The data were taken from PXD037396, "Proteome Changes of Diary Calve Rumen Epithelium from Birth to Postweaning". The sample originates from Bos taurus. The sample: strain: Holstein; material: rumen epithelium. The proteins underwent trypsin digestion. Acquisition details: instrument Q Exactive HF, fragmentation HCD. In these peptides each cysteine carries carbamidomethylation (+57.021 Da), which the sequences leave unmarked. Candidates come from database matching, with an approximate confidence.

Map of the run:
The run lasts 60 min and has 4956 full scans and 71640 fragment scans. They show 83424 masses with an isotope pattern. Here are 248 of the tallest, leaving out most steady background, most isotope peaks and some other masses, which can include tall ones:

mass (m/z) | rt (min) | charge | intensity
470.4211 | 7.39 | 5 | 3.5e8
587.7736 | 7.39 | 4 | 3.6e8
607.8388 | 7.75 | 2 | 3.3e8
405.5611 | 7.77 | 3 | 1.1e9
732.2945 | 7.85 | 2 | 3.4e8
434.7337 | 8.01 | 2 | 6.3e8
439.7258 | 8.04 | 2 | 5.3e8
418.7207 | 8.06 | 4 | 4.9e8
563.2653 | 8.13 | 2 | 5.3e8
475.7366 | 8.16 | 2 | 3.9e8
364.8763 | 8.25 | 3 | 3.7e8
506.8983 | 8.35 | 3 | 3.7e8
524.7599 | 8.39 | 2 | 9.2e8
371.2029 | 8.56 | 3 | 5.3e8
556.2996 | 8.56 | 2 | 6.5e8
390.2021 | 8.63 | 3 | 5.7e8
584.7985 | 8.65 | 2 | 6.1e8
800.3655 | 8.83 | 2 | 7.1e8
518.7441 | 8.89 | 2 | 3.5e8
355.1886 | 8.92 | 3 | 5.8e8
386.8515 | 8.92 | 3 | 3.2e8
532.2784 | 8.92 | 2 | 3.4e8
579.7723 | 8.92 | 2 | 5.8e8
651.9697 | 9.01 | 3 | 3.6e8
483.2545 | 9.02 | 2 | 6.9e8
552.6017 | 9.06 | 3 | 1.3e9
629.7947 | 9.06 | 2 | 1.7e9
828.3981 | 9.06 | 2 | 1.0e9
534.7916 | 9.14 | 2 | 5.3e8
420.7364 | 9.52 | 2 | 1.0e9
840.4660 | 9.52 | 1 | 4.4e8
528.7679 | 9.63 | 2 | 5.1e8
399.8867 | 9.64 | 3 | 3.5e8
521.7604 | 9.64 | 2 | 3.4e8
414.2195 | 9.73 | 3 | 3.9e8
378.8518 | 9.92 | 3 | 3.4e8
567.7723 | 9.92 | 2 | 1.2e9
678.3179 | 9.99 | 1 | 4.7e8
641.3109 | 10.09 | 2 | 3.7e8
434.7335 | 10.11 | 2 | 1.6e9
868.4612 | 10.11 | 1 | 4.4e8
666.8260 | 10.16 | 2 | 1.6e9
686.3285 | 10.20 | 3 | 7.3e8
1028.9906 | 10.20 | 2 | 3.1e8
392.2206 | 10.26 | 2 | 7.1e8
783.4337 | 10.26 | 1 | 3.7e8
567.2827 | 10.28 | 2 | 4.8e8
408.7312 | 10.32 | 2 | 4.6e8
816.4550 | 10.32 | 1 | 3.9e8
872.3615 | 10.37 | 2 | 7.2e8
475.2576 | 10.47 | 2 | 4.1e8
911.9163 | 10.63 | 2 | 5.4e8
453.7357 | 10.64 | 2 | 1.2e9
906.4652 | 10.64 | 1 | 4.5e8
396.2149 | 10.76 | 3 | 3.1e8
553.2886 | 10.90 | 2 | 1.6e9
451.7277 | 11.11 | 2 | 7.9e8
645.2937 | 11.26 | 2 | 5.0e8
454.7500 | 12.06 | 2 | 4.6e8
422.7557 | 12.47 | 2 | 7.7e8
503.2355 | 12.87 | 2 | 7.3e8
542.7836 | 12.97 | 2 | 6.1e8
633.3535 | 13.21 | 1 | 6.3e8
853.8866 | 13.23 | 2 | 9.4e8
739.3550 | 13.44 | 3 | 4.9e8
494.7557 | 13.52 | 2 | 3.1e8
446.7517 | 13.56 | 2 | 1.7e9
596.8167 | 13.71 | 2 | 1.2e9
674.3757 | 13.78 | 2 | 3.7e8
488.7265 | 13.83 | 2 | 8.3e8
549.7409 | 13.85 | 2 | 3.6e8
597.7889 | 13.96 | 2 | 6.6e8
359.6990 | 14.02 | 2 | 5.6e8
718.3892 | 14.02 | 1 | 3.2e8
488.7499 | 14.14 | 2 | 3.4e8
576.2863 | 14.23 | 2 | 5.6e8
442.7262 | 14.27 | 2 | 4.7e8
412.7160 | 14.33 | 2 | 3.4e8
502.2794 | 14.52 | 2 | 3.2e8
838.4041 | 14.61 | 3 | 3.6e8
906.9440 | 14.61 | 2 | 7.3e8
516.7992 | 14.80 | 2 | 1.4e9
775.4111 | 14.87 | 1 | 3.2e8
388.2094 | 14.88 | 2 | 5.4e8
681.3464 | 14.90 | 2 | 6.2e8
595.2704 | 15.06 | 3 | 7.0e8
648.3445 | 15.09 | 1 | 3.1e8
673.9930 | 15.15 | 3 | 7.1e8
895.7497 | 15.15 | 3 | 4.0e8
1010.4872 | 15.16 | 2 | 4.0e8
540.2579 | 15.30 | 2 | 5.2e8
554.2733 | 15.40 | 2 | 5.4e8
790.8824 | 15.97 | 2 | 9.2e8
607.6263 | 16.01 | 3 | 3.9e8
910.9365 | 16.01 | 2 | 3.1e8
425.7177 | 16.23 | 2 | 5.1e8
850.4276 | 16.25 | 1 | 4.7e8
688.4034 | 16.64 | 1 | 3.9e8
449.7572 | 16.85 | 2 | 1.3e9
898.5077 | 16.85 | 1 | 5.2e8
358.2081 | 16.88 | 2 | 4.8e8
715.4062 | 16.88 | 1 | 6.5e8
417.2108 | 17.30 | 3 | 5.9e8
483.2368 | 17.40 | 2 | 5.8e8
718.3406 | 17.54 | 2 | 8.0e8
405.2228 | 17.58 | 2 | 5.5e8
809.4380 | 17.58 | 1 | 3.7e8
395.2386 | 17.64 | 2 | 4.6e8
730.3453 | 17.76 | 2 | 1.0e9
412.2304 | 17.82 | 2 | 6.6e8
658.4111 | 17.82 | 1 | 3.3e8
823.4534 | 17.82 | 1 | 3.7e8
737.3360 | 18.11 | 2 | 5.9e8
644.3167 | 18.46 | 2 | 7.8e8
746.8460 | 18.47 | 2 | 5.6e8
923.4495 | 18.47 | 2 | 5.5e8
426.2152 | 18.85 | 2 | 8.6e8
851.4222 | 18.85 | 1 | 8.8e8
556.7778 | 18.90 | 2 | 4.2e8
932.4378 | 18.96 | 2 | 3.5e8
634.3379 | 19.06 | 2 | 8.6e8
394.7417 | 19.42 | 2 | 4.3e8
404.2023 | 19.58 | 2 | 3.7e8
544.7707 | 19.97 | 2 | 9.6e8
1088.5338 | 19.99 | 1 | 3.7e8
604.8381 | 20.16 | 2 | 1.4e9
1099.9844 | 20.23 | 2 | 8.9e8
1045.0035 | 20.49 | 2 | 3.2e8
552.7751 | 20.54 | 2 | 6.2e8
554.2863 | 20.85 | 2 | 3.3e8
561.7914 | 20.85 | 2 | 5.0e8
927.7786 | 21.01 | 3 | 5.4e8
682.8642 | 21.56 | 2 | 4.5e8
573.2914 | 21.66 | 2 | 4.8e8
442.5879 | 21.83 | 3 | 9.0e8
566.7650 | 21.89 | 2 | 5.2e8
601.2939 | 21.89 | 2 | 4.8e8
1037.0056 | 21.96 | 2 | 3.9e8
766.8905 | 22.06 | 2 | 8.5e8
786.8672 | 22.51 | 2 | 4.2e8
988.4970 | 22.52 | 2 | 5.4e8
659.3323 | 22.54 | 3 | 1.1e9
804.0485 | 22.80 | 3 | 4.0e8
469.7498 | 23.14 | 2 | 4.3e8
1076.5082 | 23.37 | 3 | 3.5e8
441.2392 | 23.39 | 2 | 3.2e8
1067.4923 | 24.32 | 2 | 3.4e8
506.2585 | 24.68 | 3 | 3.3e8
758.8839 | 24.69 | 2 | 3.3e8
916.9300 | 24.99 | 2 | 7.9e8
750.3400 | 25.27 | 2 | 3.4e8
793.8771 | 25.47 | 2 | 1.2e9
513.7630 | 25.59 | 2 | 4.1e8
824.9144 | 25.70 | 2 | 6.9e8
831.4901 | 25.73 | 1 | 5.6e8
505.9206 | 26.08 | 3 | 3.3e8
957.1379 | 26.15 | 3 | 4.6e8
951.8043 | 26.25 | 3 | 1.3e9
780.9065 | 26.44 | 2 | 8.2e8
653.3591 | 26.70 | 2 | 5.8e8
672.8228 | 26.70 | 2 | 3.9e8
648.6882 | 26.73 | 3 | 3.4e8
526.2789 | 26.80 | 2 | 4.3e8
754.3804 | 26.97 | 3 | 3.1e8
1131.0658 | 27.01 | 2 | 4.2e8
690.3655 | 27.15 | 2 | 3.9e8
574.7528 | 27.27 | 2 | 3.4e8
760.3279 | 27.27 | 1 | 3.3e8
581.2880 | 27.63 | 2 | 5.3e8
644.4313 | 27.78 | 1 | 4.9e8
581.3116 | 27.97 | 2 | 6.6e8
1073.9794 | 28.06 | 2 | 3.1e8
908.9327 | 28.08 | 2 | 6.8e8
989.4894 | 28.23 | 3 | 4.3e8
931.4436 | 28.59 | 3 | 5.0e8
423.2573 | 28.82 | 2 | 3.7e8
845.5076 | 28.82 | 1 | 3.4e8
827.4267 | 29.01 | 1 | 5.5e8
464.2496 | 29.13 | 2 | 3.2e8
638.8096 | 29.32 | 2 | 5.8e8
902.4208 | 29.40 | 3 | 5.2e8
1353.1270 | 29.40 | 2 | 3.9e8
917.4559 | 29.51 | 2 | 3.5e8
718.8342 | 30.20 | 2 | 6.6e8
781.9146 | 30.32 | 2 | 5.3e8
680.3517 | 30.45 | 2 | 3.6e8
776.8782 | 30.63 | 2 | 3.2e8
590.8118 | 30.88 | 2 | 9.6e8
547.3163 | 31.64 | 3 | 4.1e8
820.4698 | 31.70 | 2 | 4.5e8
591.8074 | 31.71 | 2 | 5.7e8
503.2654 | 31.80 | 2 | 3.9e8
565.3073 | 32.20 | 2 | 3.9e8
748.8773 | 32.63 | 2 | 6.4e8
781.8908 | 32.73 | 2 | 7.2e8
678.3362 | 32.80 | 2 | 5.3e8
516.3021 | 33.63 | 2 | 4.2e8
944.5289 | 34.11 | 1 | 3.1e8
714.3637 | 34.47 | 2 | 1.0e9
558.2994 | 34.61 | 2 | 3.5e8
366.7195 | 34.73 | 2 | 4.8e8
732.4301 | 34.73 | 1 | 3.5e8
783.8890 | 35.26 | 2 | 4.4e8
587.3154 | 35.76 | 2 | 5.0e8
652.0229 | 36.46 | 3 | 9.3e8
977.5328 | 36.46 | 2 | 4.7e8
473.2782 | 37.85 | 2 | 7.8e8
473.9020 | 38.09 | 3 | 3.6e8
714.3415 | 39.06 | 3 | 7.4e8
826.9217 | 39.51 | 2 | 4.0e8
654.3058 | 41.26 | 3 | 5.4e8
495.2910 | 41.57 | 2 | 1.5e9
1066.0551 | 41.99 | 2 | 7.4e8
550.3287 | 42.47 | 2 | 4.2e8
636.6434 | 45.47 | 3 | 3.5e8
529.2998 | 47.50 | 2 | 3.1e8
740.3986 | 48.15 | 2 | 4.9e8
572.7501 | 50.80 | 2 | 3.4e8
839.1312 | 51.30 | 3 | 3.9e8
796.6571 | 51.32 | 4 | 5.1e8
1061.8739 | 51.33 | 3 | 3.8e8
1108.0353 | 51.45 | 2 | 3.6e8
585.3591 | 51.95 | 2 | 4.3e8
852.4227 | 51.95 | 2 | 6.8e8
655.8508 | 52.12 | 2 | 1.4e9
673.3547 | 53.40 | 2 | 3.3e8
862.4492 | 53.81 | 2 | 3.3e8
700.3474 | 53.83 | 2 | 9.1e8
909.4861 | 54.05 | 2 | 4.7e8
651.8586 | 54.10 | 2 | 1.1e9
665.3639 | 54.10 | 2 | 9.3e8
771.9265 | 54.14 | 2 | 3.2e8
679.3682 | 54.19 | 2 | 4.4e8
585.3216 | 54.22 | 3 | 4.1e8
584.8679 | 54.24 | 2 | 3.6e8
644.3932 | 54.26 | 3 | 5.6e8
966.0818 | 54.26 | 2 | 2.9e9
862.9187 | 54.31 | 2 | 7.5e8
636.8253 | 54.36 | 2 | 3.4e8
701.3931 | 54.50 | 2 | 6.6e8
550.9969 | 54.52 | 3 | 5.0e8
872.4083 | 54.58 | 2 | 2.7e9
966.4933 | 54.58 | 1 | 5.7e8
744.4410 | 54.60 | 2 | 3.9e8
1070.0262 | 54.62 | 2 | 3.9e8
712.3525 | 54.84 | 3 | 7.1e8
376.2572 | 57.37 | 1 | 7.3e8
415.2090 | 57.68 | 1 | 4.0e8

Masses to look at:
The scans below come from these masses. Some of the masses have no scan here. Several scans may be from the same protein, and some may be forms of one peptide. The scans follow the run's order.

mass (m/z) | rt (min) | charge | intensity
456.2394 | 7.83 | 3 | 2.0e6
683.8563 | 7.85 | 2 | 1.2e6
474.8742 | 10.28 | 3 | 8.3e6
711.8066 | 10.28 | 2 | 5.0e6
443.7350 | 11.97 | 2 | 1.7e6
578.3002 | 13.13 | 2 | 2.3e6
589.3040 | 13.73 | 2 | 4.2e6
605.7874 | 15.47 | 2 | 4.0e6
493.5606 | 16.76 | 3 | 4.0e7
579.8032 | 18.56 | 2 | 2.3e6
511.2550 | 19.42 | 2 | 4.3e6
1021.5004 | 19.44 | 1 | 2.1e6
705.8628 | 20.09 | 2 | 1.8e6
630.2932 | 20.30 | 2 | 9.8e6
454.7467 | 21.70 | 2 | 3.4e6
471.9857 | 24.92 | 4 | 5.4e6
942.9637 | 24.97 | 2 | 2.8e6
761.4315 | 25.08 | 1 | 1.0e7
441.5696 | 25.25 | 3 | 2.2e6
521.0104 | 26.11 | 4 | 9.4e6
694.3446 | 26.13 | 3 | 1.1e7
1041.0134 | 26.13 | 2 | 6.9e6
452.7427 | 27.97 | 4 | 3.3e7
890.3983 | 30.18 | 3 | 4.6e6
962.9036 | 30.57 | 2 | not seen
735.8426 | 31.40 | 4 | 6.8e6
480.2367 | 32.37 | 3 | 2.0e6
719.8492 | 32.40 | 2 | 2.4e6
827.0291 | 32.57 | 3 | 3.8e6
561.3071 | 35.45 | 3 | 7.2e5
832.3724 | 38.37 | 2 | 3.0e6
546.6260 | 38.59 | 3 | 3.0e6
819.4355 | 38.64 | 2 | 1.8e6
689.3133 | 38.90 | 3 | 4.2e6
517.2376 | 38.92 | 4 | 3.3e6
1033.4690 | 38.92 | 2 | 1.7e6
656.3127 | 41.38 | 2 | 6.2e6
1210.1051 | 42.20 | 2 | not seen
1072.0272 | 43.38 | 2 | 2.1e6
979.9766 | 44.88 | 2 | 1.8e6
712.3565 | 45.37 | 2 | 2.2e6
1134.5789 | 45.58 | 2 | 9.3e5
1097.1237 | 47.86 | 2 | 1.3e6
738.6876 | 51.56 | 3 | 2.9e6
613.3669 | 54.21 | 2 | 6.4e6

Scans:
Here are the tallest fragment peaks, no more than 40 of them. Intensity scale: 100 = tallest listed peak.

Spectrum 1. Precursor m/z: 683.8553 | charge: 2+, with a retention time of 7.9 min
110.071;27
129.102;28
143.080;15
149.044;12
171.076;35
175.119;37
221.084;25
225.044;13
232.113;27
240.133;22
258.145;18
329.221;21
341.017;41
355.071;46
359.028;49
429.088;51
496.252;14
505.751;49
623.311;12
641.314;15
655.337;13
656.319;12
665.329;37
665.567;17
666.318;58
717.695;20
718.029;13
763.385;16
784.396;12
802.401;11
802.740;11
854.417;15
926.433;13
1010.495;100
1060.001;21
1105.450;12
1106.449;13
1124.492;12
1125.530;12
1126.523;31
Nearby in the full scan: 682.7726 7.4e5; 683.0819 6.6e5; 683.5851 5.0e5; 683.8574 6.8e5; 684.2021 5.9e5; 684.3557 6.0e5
Candidate sequences:
- ISGVPEKENHTR (0.90)
Assigned peaks:
| m/z | ion |
|---|---|
| 175.119 | y1 |
| 656.319 | y5 |
| 784.396 | y6 |
| 1010.495 | y8 |
| 505.751 | y8^2 |
| 258.145 | b3 |
| 240.133 | b3-18 |
| 110.071 | H immonium |

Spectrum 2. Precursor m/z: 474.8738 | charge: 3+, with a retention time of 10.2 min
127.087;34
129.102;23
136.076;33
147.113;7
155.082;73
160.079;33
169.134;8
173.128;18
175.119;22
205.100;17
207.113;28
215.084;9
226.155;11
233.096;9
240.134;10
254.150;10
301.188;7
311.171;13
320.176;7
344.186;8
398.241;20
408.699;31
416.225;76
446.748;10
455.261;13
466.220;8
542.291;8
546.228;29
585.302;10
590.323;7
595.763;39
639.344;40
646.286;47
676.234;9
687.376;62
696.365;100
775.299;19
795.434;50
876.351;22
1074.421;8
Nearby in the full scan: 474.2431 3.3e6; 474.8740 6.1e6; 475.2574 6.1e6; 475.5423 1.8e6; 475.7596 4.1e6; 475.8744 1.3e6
Candidate sequences:
- MTVCDERDPSGR (0.99)
Assigned peaks:
| m/z | ion |
|---|---|
| 175.119 | y1 |
| 416.225 | y4 |
| 344.186 | y6^2 |
| 408.699 | y7^2 |
| 466.220 | y8^2 |
| 546.228 | y9^2 |
| 595.763 | y10^2 |
| 646.286 | y11^2 |
| 233.096 | b2 |
| 1074.421 | y9-17 |
| 215.084 | b2-18 |
| 205.100 | a2 |

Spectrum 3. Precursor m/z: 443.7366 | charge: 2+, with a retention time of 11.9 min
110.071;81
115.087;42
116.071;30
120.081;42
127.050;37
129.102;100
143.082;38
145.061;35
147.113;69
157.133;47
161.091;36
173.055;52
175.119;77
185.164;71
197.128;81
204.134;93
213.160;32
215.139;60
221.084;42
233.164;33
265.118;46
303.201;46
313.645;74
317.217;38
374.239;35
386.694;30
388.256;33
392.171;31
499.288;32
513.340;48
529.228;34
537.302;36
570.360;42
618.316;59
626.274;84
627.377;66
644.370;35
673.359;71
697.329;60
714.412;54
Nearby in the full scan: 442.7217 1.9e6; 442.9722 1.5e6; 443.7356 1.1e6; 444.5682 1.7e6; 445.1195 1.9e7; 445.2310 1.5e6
Candidate sequences:
- GDSGGPLVGK (0.99)
Assigned peaks:
| m/z | ion |
|---|---|
| 147.113 | y1 |
| 204.134 | y2 |
| 303.201 | y3 |
| 513.340 | y5 |
| 570.360 | y6 |
| 627.377 | y7 |
| 714.412 | y8 |
| 173.055 | b2 |
| 129.102 | y1-18 |
| 145.061 | a2 |

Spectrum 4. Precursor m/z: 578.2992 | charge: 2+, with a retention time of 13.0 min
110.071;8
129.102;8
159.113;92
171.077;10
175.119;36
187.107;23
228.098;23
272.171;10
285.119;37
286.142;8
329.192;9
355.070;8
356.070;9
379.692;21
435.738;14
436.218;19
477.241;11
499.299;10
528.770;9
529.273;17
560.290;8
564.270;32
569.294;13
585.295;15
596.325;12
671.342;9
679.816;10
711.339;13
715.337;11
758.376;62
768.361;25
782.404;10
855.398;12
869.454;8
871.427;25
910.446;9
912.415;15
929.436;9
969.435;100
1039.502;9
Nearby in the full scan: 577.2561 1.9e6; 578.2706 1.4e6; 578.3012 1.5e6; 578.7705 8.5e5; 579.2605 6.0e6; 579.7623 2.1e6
Candidate sequences:
- VGEAWQGRPR (0.90)
Assigned peaks:
| m/z | ion |
|---|---|
| 175.119 | y1 |
| 272.171 | y2 |
| 435.738 | y7^2 |
| 528.770 | y9^2 |
| 286.142 | b3 |
| 596.325 | y5-17 |
| 782.404 | y6-17 |
| 1039.502 | y9-17 |
| 129.102 | a2 |
| 569.294 | parent-18^2 |

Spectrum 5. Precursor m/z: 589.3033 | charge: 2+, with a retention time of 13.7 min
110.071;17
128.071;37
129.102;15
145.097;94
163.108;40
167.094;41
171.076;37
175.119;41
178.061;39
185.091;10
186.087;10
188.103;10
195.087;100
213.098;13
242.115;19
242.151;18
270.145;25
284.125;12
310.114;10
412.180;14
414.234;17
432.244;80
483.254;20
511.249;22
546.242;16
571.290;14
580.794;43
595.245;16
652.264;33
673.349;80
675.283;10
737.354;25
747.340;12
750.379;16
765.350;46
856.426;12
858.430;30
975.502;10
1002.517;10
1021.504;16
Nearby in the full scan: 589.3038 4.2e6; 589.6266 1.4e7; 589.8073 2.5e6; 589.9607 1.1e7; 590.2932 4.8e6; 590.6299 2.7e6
Candidate sequences:
- RNLTNEGAFR (0.90)
Assigned peaks:
| m/z | ion |
|---|---|
| 175.119 | y1 |
| 1021.504 | y9 |
| 511.249 | y9^2 |
| 856.426 | b8 |
| 580.794 | parent-17^2 |

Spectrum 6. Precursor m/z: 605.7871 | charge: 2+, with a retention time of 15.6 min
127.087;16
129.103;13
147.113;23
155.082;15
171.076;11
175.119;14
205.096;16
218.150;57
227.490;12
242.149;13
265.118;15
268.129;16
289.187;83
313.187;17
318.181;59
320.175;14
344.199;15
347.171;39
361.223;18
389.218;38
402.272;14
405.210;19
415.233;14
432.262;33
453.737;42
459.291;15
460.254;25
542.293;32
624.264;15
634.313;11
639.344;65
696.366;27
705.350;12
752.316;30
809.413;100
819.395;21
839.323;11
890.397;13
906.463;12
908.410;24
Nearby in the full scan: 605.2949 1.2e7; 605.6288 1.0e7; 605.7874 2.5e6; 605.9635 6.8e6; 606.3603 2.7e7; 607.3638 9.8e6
Candidate sequences:
- EYVNAGEVSSR (0.90)
Assigned peaks:
| m/z | ion |
|---|---|
| 175.119 | y1 |
| 634.313 | y6 |
| 705.350 | y7 |
| 819.395 | y8 |
| 265.118 | a2 |

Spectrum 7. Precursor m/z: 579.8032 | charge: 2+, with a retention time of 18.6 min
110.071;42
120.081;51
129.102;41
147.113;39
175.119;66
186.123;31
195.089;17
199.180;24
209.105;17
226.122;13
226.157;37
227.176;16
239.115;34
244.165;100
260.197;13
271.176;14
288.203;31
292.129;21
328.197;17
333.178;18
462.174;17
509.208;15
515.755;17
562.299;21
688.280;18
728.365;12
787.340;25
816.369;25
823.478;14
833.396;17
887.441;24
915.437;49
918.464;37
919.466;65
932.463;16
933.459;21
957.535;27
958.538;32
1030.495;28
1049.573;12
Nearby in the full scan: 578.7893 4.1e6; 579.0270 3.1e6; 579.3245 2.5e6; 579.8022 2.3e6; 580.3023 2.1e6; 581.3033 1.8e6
Candidate sequences:
- KPGFCPEVPK (0.99)
Assigned peaks:
| m/z | ion |
|---|---|
| 147.113 | y1 |
| 244.165 | y2 |
| 933.459 | y8 |
| 1030.495 | y9 |
| 515.755 | y9^2 |
| 226.157 | b2 |
| 816.369 | b7 |
| 915.437 | b8 |
| 129.102 | y1-18 |
| 887.441 | a8 |
| 688.280 | int(PGFCPE) |
| 120.081 | F immonium |

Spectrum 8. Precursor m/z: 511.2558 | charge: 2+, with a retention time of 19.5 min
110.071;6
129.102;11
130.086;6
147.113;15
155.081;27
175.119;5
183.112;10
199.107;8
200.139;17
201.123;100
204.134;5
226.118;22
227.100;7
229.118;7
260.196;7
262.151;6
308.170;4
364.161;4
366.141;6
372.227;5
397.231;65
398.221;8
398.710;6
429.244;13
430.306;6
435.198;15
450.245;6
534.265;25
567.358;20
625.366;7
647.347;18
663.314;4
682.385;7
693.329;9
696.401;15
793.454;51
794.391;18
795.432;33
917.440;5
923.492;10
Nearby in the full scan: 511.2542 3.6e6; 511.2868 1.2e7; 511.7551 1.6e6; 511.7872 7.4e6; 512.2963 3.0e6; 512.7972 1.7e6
Candidate sequences:
- NLTNEGAFR (0.90)
Assigned peaks:
| m/z | ion |
|---|---|
| 175.119 | y1 |
| 450.245 | y4 |
| 693.329 | y6 |
| 794.391 | y7 |
| 200.139 | a2 |

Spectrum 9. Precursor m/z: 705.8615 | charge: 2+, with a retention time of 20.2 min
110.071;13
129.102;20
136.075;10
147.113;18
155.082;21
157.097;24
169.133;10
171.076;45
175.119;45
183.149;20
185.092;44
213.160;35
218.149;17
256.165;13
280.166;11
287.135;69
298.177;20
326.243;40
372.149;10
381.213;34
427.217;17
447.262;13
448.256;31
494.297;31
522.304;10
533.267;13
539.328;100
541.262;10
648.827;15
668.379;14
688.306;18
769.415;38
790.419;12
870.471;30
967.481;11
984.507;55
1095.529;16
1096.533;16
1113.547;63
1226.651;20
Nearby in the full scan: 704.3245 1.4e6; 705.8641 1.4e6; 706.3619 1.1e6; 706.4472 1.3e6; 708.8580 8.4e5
Candidate sequences:
- SPIENTTEPPAVR (0.99)
Assigned peaks:
| m/z | ion |
|---|---|
| 175.119 | y1 |
| 539.328 | y5 |
| 668.379 | y6 |
| 769.415 | y7 |
| 870.471 | y8 |
| 984.507 | y9 |
| 1113.547 | y10 |
| 1226.651 | y11 |
| 185.092 | b2 |
| 298.177 | b3 |
| 427.217 | b4 |
| 541.262 | b5 |
| 522.304 | y5-17 |
| 967.481 | y9-17 |
| 1095.529 | y10-18 |
| 1096.533 | y10-17 |
| 280.166 | b3-18 |
| 157.097 | a2 |

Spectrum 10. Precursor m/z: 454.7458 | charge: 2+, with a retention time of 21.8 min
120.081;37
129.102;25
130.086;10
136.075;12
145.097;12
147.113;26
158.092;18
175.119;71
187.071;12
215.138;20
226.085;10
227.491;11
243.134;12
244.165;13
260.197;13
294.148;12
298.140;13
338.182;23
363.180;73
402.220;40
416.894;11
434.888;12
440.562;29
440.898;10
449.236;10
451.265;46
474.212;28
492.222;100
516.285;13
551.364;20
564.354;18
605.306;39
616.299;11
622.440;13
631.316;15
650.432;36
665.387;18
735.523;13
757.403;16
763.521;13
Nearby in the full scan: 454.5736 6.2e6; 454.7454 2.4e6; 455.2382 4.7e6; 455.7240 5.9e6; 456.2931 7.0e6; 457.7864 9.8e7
Candidate sequences:
- ENTLLYR (0.99)
Assigned peaks:
| m/z | ion |
|---|---|
| 175.119 | y1 |
| 338.182 | y2 |
| 451.265 | y3 |
| 564.354 | y4 |
| 158.092 | y1-17 |
| 226.085 | b2-18 |
| 136.075 | Y immonium |

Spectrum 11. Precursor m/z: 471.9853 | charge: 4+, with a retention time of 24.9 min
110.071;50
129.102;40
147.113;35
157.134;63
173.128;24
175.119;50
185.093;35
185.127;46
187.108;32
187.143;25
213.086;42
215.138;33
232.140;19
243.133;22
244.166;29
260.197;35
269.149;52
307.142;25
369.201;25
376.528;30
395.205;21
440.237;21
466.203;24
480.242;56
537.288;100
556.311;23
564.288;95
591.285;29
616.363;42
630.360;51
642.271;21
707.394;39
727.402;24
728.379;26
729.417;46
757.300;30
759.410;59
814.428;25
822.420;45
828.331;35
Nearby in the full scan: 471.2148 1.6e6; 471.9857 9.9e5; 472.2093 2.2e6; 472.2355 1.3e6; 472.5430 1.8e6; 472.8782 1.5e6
Candidate sequences:
- ETLEDGLPAHDGLPAHGR (0.99)
Assigned peaks:
| m/z | ion |
|---|---|
| 175.119 | y1 |
| 232.140 | y2 |
| 369.201 | y3 |
| 440.237 | y4 |
| 537.288 | y5 |
| 269.149 | y5^2 |
| 707.394 | y7 |
| 822.420 | y8 |
| 480.242 | y9^2 |
| 564.288 | y11^2 |
| 376.528 | y11^3 |
| 213.086 | b2-18 |
| 187.143 | int(TL-28) |
| 215.138 | int(TL) |
| 243.133 | int(LE) |
| 591.285 | int(PAHDGL) |
| 110.071 | H immonium |

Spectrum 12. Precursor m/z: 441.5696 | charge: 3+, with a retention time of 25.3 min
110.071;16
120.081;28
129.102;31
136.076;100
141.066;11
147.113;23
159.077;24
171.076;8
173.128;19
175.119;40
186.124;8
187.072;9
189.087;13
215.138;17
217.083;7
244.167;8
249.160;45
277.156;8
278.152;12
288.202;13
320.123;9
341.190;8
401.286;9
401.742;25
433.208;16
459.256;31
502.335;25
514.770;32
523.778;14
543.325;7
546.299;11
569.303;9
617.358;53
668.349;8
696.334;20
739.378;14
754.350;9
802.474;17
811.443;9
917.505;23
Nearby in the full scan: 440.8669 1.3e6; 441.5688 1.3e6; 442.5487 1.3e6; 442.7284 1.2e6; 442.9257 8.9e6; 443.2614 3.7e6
Candidate sequences:
- YLEN[Deamidated]GKDTLLR (0.99)
Assigned peaks:
| m/z | ion |
|---|---|
| 175.119 | y1 |
| 288.202 | y2 |
| 401.286 | y3 |
| 502.335 | y4 |
| 617.358 | y5 |
| 802.474 | y7 |
| 401.742 | y7^2 |
| 917.505 | y8 |
| 459.256 | y8^2 |
| 523.778 | y9^2 |
| 277.156 | b2 |
| 514.770 | y9-18^2 |
| 249.160 | a2 |
| 186.124 | int(GK) |
| 189.087 | int(DT-28) |
| 215.138 | int(TL) |
| 217.083 | int(DT) |
| 136.076 | Y immonium |

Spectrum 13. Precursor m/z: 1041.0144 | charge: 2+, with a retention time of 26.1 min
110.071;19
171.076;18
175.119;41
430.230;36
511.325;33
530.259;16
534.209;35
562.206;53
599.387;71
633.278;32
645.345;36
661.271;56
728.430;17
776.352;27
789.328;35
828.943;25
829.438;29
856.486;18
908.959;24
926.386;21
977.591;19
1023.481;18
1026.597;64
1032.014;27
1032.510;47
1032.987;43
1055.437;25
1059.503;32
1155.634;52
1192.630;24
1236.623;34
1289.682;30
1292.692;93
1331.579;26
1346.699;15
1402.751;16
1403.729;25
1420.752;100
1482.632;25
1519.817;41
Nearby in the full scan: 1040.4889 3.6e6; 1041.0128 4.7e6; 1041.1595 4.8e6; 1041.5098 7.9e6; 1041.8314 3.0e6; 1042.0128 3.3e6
Candidate sequences:
- YTCHVQHEGLQEPLTLR (0.99)
Assigned peaks:
| m/z | ion |
|---|---|
| 175.119 | y1 |
| 599.387 | y5 |
| 728.430 | y6 |
| 856.486 | y7 |
| 1026.597 | y9 |
| 1155.634 | y10 |
| 1292.692 | y11 |
| 1420.752 | y12 |
| 1519.817 | y13 |
| 828.943 | y14^2 |
| 908.959 | y15^2 |
| 562.206 | b4 |
| 661.271 | b5 |
| 789.328 | b6 |
| 926.386 | b7 |
| 1055.437 | b8 |
| 1482.632 | b12 |
| 1402.751 | y12-18 |
| 1403.729 | y12-17 |
| 534.209 | a4 |
| 633.278 | a5 |
| 1032.014 | parent-18^2 |
| 110.071 | H immonium |
| 829.438 | y14^2 13C |
| 1032.510 | parent-18^2 13C |

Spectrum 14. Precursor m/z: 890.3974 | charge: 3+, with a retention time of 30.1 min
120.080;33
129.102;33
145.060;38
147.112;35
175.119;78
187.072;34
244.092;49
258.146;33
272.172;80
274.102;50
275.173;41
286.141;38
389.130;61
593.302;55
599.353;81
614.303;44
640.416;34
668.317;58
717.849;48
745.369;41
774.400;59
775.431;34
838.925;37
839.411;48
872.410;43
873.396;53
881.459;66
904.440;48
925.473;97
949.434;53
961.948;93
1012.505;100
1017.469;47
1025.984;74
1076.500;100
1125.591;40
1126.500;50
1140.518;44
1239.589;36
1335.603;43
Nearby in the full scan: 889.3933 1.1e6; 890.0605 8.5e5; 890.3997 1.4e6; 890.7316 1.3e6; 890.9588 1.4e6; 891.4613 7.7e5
Candidate sequences:
- SGEDQTQDMELVETRPSGDGNFQK at M+1 (0.98)
Assigned peaks:
| m/z | ion |
|---|---|
| 147.112 | y1 |
| 275.173 | y2 |
| 593.302 | y5 |
| 949.434 | y9 |
| 1335.603 | y12 |
| 668.317 | y12^2 |
| 717.849 | y13^2 |
| 774.400 | y14^2 |
| 838.925 | y15^2 |
| 904.440 | y16^2 |
| 961.948 | y17^2 |
| 1025.984 | y18^2 |
| 1076.500 | y19^2 |
| 1140.518 | y20^2 |
| 145.060 | b2 |
| 274.102 | b3 |
| 389.130 | b4 |
| 129.102 | y1-18 |
| 258.146 | y2-17 |
| 1017.469 | y18-17^2 |
| 187.072 | int(GE) |
| 244.092 | int(DQ) |
| 120.080 | F immonium |

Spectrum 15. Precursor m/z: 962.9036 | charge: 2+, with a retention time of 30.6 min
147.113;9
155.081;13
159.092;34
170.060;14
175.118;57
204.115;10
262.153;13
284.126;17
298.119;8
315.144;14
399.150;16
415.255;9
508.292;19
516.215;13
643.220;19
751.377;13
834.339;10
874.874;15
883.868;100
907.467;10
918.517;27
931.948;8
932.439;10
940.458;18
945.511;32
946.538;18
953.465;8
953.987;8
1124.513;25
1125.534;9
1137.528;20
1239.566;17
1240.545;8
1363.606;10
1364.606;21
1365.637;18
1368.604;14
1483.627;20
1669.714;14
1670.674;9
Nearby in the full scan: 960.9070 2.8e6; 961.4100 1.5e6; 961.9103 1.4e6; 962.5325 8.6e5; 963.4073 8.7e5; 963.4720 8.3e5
Candidate sequences:
- SAPGEDEDCGGVQDFVSR (0.99)
Assigned peaks:
| m/z | ion |
|---|---|
| 175.118 | y1 |
| 262.153 | y2 |
| 508.292 | y4 |
| 751.377 | y6 |
| 907.467 | y8 |
| 1124.513 | y10 |
| 1239.566 | y11 |
| 1368.604 | y12 |
| 1483.627 | y13 |
| 1669.714 | y15 |
| 883.868 | y16^2 |
| 874.874 | y16-18^2 |
| 155.081 | int(PG) |
| 284.126 | int(PGE) |
| 399.150 | int(PGED) |
| 643.220 | int(PGEDED) |

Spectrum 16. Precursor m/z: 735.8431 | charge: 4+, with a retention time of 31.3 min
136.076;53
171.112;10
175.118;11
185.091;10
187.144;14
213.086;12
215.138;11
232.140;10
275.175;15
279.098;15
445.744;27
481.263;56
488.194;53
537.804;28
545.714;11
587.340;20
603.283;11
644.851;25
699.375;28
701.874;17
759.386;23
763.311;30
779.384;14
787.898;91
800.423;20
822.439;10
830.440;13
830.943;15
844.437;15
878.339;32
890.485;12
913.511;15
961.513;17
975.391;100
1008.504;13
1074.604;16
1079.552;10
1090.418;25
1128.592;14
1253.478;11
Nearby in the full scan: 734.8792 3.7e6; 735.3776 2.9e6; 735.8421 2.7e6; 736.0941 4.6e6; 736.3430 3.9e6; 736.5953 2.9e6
Candidate sequences:
- ALVRPSEHAIVDNDGLYDPDCDQQGR (0.99)
Assigned peaks:
| m/z | ion |
|---|---|
| 175.118 | y1 |
| 232.140 | y2 |
| 603.283 | y5 |
| 763.311 | y6 |
| 878.339 | y7 |
| 975.391 | y8 |
| 488.194 | y8^2 |
| 1090.418 | y9 |
| 545.714 | y9^2 |
| 1253.478 | y10 |
| 890.485 | b8 |
| 445.744 | b8^2 |
| 961.513 | b9 |
| 481.263 | b9^2 |
| 1074.604 | b10 |
| 537.804 | b10^2 |
| 587.340 | b11^2 |
| 644.851 | b12^2 |
| 701.874 | b13^2 |
| 759.386 | b14^2 |
| 787.898 | b15^2 |
| 844.437 | b16^2 |
| 779.384 | b15-17^2 |
| 171.112 | int(GL) |
| 185.091 | int(PS) |
| 213.086 | int(DP) |
| 279.098 | int(YD) |
| 136.076 | Y immonium |
Likely co-fragmented peptide: TLESQLTPQAVER (2+, m/z 736.39): b2 215.138, y6 699.375, y7 800.423, y8 913.511, y10 1128.592

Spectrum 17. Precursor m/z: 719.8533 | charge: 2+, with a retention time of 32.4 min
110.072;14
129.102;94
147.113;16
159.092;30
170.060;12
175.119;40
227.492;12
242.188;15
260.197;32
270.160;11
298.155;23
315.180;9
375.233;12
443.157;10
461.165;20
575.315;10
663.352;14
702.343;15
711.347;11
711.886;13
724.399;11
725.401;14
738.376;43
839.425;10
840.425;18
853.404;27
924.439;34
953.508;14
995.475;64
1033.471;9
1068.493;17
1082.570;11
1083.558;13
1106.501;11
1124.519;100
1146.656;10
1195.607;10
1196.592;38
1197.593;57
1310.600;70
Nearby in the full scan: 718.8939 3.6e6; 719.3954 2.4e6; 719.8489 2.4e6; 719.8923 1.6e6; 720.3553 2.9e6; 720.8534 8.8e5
Candidate sequences:
- KWEAADYAESLR (0.99)
Assigned peaks:
| m/z | ion |
|---|---|
| 175.119 | y1 |
| 375.233 | y3 |
| 575.315 | y5 |
| 738.376 | y6 |
| 853.404 | y7 |
| 924.439 | y8 |
| 995.475 | y9 |
| 1124.519 | y10 |
| 1310.600 | y11 |
| 315.180 | b2 |
| 1106.501 | y10-18 |
| 298.155 | b2-17 |
| 159.092 | W immonium |

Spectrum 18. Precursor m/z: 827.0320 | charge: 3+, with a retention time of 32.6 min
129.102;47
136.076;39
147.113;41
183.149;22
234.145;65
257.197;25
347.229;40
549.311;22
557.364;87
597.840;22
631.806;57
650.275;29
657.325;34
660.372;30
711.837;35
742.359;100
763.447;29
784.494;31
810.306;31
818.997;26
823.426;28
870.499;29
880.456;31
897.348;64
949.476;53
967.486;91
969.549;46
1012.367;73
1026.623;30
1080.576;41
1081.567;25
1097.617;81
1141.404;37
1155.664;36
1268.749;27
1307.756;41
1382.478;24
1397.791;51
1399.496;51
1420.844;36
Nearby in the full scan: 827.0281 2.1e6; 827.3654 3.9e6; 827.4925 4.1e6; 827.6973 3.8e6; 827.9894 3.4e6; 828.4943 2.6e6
Candidate sequences:
- KPLSSFYGSIGSNEDSCNMEEK (0.99)
Assigned peaks:
| m/z | ion |
|---|---|
| 147.113 | y1 |
| 650.275 | y5 |
| 810.306 | y6 |
| 897.348 | y7 |
| 1012.367 | y8 |
| 1141.404 | y9 |
| 1399.496 | y12 |
| 660.372 | b6 |
| 823.426 | b7 |
| 880.456 | b8 |
| 967.486 | b9 |
| 1080.576 | b10 |
| 129.102 | y1-18 |
| 1382.478 | y12-17 |
| 949.476 | b9-18 |
| 136.076 | Y immonium |

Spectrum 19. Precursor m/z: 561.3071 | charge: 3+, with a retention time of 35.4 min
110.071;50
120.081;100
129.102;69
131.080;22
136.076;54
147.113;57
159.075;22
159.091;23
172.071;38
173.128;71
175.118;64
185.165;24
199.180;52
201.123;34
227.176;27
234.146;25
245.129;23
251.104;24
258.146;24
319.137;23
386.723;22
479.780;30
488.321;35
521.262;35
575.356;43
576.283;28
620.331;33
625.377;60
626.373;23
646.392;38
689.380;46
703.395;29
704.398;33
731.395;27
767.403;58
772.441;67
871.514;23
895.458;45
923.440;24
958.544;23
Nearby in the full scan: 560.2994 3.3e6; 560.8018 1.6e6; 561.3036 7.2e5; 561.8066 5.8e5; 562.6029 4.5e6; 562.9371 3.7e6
Candidate sequences:
- KNPGPAQETLAPFIAK (0.90)
Assigned peaks:
| m/z | ion |
|---|---|
| 147.113 | y1 |
| 575.356 | y5 |
| 646.392 | y6 |
| 923.440 | b9 |
| 129.102 | y1-18 |
| 201.123 | y2-17 |
| 895.458 | a9 |
| 120.081 | F immonium |

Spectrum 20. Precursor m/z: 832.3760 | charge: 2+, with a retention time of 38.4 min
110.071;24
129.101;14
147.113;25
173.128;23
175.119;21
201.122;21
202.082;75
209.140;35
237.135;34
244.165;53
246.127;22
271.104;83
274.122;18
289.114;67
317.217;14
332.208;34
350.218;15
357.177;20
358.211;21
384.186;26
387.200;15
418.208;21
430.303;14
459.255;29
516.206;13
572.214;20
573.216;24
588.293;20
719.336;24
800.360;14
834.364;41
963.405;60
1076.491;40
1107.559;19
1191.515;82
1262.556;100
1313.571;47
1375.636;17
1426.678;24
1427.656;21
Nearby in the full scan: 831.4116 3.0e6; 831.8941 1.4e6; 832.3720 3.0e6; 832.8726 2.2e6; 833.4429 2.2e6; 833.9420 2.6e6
Candidate sequences:
- SNSLADLEDMETNPK (0.99)
Assigned peaks:
| m/z | ion |
|---|---|
| 147.113 | y1 |
| 244.165 | y2 |
| 358.211 | y3 |
| 459.255 | y4 |
| 588.293 | y5 |
| 719.336 | y6 |
| 834.364 | y7 |
| 963.405 | y8 |
| 1076.491 | y9 |
| 1191.515 | y10 |
| 1262.556 | y11 |
| 1375.636 | y12 |
| 202.082 | b2 |
| 289.114 | b3 |
| 129.101 | y1-18 |
| 271.104 | b3-18 |
| 384.186 | b4-18 |
| 173.128 | int(SL-28) |
| 201.122 | int(SL) |

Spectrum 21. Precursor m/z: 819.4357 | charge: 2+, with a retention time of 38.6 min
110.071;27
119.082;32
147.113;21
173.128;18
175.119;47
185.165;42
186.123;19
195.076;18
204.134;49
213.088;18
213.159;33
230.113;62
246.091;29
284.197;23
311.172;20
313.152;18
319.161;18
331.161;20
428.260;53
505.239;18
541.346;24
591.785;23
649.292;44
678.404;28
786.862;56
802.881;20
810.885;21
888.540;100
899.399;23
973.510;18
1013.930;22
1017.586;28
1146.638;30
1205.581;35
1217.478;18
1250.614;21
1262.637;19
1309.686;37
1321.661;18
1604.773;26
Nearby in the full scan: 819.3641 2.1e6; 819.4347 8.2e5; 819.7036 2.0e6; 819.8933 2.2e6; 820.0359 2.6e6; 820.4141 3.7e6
Candidate sequences:
- LSQYEEPIHLPGVR (0.99)
Assigned peaks:
| m/z | ion |
|---|---|
| 175.119 | y1 |
| 428.260 | y4 |
| 541.346 | y5 |
| 678.404 | y6 |
| 888.540 | y8 |
| 1017.586 | y9 |
| 1146.638 | y10 |
| 1309.686 | y11 |
| 311.172 | b3-18 |
| 173.128 | a2 |
| 110.071 | H immonium |
Likely co-fragmented peptide: VIAINVEDPDAANYNDINDVKR (3+, m/z 820.08): b2 213.159, b3 284.197, y8 973.510, y10 1250.614, y14 1604.773

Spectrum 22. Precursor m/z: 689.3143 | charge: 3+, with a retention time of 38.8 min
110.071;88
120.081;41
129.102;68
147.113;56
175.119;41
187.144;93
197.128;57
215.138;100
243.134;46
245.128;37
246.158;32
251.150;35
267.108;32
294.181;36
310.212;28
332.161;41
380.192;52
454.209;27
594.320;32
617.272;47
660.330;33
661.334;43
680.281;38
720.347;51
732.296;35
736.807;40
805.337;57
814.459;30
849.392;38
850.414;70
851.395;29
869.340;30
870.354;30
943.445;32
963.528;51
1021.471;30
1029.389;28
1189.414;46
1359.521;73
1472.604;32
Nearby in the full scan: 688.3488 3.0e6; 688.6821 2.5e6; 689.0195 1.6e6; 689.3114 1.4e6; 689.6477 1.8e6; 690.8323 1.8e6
Candidate sequences:
- ITLEHLGICCHDYCFK (0.99)
Assigned peaks:
| m/z | ion |
|---|---|
| 147.113 | y1 |
| 294.181 | y2 |
| 454.209 | y3 |
| 617.272 | y4 |
| 732.296 | y5 |
| 1029.389 | y7 |
| 1189.414 | y8 |
| 1359.521 | y10 |
| 1472.604 | y11 |
| 736.807 | y11^2 |
| 805.337 | y12^2 |
| 215.138 | b2 |
| 594.320 | b5 |
| 129.102 | y1-18 |
| 197.128 | b2-18 |
| 310.212 | b3-18 |
| 187.144 | a2 |
| 243.134 | int(LE) |
| 251.150 | int(HL) |
| 267.108 | int(EH) |
| 380.192 | int(LEH) |
| 110.071 | H immonium |
| 120.081 | F immonium |

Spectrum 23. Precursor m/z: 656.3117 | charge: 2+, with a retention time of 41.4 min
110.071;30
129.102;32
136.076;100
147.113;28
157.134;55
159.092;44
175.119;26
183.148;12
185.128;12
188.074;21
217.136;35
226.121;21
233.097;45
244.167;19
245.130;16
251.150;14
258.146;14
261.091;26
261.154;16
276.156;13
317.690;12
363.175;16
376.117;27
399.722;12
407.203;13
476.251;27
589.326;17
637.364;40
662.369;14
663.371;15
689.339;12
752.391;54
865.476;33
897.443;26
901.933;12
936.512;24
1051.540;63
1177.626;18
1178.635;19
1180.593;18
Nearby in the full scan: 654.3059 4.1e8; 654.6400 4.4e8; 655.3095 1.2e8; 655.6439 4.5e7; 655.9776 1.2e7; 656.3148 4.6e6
Candidate sequences:
- MEDALDSYVIR (0.99)
Assigned peaks:
| m/z | ion |
|---|---|
| 175.119 | y1 |
| 637.364 | y5 |
| 752.391 | y6 |
| 865.476 | y7 |
| 936.512 | y8 |
| 1051.540 | y9 |
| 261.091 | b2 |
| 376.117 | b3 |
| 233.097 | a2 |
| 157.134 | int(AL-28) |
| 185.128 | int(AL) |
| 136.076 | Y immonium |

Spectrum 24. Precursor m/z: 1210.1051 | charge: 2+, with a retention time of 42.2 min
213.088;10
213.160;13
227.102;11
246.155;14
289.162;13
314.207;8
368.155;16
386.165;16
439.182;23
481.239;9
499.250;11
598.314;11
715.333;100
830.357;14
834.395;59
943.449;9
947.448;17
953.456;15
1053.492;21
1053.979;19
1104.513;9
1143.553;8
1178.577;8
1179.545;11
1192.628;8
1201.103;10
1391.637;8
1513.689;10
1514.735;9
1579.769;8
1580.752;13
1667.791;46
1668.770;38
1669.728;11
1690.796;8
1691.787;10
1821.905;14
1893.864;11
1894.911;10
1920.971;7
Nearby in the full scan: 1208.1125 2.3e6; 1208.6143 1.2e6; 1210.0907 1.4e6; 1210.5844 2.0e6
Candidate sequences:
- EQQIVIQSSGGLSKDDIEN[Deamidated]MVK (0.40)
- EQQIVIQ[Deamidated]SSGGLSKDDIENMVK (0.10)
The peaks do not settle the modification site.
Assigned peaks for the leading candidate:
| m/z | ion |
|---|---|
| 1179.545 | y10 |
| 1580.752 | y15 |
| 1821.905 | y17 |
| 1920.971 | y18 |
| 386.165 | b3 |
| 499.250 | b4 |
| 598.314 | b5 |
| 1690.796 | y16-18 |
| 1691.787 | y16-17 |
| 368.155 | b3-18 |
| 481.239 | b4-18 |
| 1667.791 | b16-18 |
| 1201.103 | parent-18^2 |

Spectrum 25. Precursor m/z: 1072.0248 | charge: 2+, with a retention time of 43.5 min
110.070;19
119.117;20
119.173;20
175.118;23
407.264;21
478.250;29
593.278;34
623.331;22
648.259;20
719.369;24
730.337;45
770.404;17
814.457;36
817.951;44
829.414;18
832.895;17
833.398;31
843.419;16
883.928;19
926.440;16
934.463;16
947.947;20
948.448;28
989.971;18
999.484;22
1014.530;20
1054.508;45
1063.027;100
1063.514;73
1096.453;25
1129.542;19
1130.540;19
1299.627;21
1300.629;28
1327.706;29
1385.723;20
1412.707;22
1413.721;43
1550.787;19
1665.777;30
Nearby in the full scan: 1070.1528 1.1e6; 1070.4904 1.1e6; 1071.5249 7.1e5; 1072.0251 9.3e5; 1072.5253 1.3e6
Candidate sequences:
- ERVEAVNMAEGIIHDTETK at M+1 (0.25)
- ERVEAVN[Deamidated]MAEGIIHDTETK (0.05)
Deamidation and a 13C precursor both add about 1 Da.
Assigned peaks for the leading candidate:
| m/z | ion |
|---|---|
| 478.250 | y4 |
| 593.278 | y5 |
| 730.337 | y6 |
| 843.419 | y7 |
| 1129.542 | b10 |
| 1299.627 | b12 |
| 1412.707 | b13 |
| 832.895 | b15^2 |
| 947.947 | b17^2 |
| 989.971 | b18-17^2 |
| 1063.027 | parent-17^2 |
| 110.070 | H immonium |
| 833.398 | b15^2 13C |
| 948.448 | b17^2 13C |
| 1130.540 | b10 13C |
| 1300.629 | b12 13C |
| 1413.721 | b13 13C |

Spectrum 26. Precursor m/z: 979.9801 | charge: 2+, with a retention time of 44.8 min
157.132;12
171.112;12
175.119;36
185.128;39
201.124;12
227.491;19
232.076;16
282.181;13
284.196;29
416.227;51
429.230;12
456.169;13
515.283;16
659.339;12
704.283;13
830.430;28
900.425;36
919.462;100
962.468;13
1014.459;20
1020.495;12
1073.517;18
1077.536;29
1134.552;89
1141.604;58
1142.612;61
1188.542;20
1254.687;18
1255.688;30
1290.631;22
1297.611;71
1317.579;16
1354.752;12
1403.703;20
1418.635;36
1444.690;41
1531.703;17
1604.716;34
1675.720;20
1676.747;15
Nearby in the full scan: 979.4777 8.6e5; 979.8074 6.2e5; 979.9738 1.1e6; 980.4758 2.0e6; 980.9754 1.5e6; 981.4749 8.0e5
Candidate sequences:
- LAVACFYGGTPYGGQIER (0.99)
Assigned peaks:
| m/z | ion |
|---|---|
| 175.119 | y1 |
| 659.339 | y6 |
| 919.462 | y8 |
| 1020.495 | y9 |
| 1077.536 | y10 |
| 1134.552 | y11 |
| 1297.611 | y12 |
| 1444.690 | y13 |
| 1604.716 | y14 |
| 1675.720 | y15 |
| 185.128 | b2 |
| 284.196 | b3 |
| 157.132 | a2 |
| 171.112 | int(AV) |
| 232.076 | int(AC) |

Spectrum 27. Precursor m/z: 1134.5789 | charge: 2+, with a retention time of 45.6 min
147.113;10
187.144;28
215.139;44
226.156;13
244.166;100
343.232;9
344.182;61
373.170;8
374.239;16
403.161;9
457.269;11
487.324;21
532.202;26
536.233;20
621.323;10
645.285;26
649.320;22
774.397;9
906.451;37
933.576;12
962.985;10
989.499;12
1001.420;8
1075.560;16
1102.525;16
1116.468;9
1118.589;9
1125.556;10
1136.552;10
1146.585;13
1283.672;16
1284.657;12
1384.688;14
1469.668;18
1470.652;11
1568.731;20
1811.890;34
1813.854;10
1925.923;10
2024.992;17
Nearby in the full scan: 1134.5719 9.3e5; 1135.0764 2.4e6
Candidate sequences:
- TLELPSGWTHATSLSSAGEVPK (0.99)
Assigned peaks:
| m/z | ion |
|---|---|
| 147.113 | y1 |
| 244.166 | y2 |
| 343.232 | y3 |
| 774.397 | y8 |
| 1075.560 | y11 |
| 1146.585 | y12 |
| 1283.672 | y13 |
| 1384.688 | y14 |
| 1811.890 | y18 |
| 906.451 | y18^2 |
| 962.985 | y19^2 |
| 215.139 | b2 |
| 344.182 | b3 |
| 457.269 | b4 |
| 1925.923 | b19 |
| 2024.992 | b20 |
| 226.156 | y2-18 |
| 187.144 | a2 |

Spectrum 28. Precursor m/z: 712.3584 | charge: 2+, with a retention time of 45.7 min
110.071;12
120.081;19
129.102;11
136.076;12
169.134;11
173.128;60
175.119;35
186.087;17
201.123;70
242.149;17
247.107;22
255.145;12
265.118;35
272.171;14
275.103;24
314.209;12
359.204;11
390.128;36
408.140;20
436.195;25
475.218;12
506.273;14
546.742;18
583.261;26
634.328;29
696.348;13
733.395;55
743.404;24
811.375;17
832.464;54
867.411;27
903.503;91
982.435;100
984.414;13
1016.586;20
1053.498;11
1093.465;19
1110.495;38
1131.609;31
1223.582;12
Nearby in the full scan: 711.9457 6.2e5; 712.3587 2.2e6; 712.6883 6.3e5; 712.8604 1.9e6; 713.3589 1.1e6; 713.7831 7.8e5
Candidate sequences:
- EYDIAVVQFSPR (0.90)
Assigned peaks:
| m/z | ion |
|---|---|
| 175.119 | y1 |
| 272.171 | y2 |
| 359.204 | y3 |
| 506.273 | y4 |
| 634.328 | y5 |
| 733.395 | y6 |
| 832.464 | y7 |
| 903.503 | y8 |
| 1016.586 | y9 |
| 1131.609 | y10 |
| 408.140 | b3 |
| 255.145 | y2-17 |
| 275.103 | b2-18 |
| 390.128 | b3-18 |
| 265.118 | a2 |
| 120.081 | F immonium |
| 136.076 | Y immonium |

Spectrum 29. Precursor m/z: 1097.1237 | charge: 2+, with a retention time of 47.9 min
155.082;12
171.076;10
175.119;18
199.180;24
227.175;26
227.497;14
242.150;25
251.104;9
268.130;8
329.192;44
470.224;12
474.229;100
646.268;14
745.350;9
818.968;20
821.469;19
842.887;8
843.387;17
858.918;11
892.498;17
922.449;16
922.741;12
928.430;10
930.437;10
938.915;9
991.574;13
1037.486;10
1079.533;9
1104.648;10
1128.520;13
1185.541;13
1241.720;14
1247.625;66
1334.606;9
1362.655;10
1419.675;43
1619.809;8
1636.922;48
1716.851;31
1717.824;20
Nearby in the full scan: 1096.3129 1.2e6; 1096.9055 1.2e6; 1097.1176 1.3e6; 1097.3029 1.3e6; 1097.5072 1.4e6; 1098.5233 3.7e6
Candidate sequences:
- LQITTPGAGLHLVAPHLEGIR (0.90)
Assigned peaks:
| m/z | ion |
|---|---|
| 175.119 | y1 |
| 821.469 | y7 |
| 892.498 | y8 |
| 991.574 | y9 |
| 1104.648 | y10 |
| 1241.720 | y11 |
| 1636.922 | y16 |
| 818.968 | y16^2 |
| 242.150 | b2 |
Likely co-fragmented peptide: IIYSPTVGDPIDEYTTVPGR (2+, m/z 1097.06): b2 227.175, y3 329.192, y9 1037.486, y11 1247.625, y12 1362.655, y13 1419.675, y16 1716.851

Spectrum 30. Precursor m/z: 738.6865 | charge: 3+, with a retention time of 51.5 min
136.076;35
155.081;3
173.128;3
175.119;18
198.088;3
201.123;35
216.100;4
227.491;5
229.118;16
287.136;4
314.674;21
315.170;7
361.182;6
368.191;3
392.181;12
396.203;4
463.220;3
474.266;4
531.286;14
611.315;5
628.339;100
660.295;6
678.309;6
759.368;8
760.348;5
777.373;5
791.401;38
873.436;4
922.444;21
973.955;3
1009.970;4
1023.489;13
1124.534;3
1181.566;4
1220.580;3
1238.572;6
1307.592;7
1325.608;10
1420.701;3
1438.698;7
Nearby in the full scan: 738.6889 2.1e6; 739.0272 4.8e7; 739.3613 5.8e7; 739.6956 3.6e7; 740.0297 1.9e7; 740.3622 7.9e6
Candidate sequences: unassigned

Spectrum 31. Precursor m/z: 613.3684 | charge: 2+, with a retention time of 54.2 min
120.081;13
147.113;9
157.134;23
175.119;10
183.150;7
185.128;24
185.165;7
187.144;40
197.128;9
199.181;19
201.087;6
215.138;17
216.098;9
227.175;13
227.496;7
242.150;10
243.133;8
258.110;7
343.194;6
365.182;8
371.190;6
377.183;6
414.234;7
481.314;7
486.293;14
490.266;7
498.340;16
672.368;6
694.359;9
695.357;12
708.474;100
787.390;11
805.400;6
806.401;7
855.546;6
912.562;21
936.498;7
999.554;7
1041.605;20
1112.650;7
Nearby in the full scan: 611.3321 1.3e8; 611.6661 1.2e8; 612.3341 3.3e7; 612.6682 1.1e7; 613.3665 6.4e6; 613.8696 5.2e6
Candidate sequences:
- LAEGFPLPLLR (0.99)
Assigned peaks:
| m/z | ion |
|---|---|
| 175.119 | y1 |
| 498.340 | y4 |
| 708.474 | y6 |
| 855.546 | y7 |
| 912.562 | y8 |
| 1041.605 | y9 |
| 1112.650 | y10 |
| 185.128 | b2 |
| 371.190 | b4 |
| 481.314 | y4-17 |
| 157.134 | a2 |
| 199.181 | int(LL-28) |
| 201.087 | int(AE) |
| 227.175 | int(LL) |
| 258.110 | int(AEG) |
| 120.081 | F immonium |

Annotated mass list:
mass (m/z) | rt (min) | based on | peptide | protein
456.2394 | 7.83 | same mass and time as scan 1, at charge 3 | ISGVPEKENHTR | HMOX2
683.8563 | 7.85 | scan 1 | ISGVPEKENHTR | HMOX2
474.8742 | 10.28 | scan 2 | MTVCDERDPSGR | TACSTD2
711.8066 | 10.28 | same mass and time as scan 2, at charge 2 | MTVCDERDPSGR | TACSTD2
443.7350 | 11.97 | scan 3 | GDSGGPLVGK | TMPRSS11A
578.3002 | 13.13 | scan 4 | VGEAWQGRPR | ZNF185
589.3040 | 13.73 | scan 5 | RNLTNEGAFR | ZNF185
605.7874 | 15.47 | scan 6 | EYVNAGEVSSR | ZNF185
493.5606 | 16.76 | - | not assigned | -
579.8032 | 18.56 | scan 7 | KPGFCPEVPK | WFDC18
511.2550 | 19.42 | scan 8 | NLTNEGAFR | ZNF185
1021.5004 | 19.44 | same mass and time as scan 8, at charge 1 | NLTNEGAFR | ZNF185
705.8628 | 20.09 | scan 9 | SPIENTTEPPAVR | SEC24C
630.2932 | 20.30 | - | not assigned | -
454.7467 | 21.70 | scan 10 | ENTLLYR | MHC class I antigen (A0A7U1GHM3)
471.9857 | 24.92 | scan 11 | ETLEDGLPAHDGLPAHGR | HMOX2
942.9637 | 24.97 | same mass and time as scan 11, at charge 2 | ETLEDGLPAHDGLPAHGR | HMOX2
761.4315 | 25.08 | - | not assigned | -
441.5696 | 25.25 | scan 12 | YLEN[Deamidated]GKDTLLR | MHC class I antigen (A0A7U1GHM3)
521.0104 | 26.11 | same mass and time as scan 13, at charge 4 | YTCHVQHEGLQEPLTLR | MHC class I antigen (A0A7U1GHM3)
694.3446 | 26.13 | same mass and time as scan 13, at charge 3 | YTCHVQHEGLQEPLTLR | MHC class I antigen (A0A7U1GHM3)
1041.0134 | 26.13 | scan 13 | YTCHVQHEGLQEPLTLR | MHC class I antigen (A0A7U1GHM3)
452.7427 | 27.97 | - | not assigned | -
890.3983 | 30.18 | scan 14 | SGEDQTQDMELVETRPSGDGNFQK at M+1 | MHC class I antigen (A0A7U1GHM3)
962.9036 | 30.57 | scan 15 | SAPGEDEDCGGVQDFVSR | SORT1
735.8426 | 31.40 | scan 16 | ALVRPSEHAIVDNDGLYDPDCDQQGR | TACSTD2
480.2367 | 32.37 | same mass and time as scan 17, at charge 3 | KWEAADYAESLR | MHC class I antigen (A0A7U1GHM3)
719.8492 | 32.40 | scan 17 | KWEAADYAESLR | MHC class I antigen (A0A7U1GHM3)
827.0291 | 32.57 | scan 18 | KPLSSFYGSIGSNEDSCNMEEK | ZNF185
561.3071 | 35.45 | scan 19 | KNPGPAQETLAPFIAK | a variant or close relative of ZNF185
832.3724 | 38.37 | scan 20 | SNSLADLEDMETNPK | ZNF185
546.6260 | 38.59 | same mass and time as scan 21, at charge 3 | LSQYEEPIHLPGVR | PCCA
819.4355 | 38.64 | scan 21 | LSQYEEPIHLPGVR | PCCA
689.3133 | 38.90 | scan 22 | ITLEHLGICCHDYCFK | ZNF185
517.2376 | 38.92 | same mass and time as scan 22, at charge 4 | ITLEHLGICCHDYCFK | ZNF185
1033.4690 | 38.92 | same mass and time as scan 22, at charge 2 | ITLEHLGICCHDYCFK | ZNF185
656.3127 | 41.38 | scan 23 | MEDALDSYVIR | PCCA
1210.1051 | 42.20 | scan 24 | EQQIVIQSSGGLSKDDIEN[Deamidated]MVK (only a guess) | HSPA9, if the peptide is right
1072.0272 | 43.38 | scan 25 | ERVEAVNMAEGIIHDTETK at M+1 (only a guess) | HSPA9, if the peptide is right
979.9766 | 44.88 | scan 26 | LAVACFYGGTPYGGQIER | DDX21
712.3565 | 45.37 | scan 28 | EYDIAVVQFSPR | TMPRSS11A
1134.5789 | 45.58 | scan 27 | TLELPSGWTHATSLSSAGEVPK | ZNF185
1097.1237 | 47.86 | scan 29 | LQITTPGAGLHLVAPHLEGIR | ZNF185
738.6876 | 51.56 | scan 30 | not assigned | -
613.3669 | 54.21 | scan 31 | LAEGFPLPLLR | LBP

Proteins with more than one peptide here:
- Scans 1 and 11: 2 peptides of heme oxygenase (biliverdin-producing) (HMOX2, F1MTY9). These scans cover residues 38-49 and 267-284 of its 354 residues.
- Scans 2 and 16: 2 peptides of Tumor-associated calcium signal transducer 2 (TACSTD2, F1MSN2). These scans cover residues 37-48 and 84-109 of its 319 residues.
- Scans 3 and 28: 2 peptides of Transmembrane protease serine (TMPRSS11A, E1BQ07). These scans cover residues 270-281 and 366-375 of its 418 residues.
- Scans 4, 5, 6, 8, 18, 19, 20, 22, 27 and 29: 10 peptides of Zinc finger protein 185 with LIM domain (ZNF185, A0A3Q1MPD6) or of its close relatives.
- Scans 10, 12, 13, 14 and 17: 5 peptides of MHC class I antigen (A0A7U1GHM3). These scans cover residues 90-96, 167-178, 192-202, 241-264 and 278-294 of its 358 residues.
- Scans 21 and 23: 2 peptides of Propionyl-CoA carboxylase alpha chain, mitochondrial (PCCA, A4FV90). These scans cover residues 417-430 and 466-476 of its 741 residues.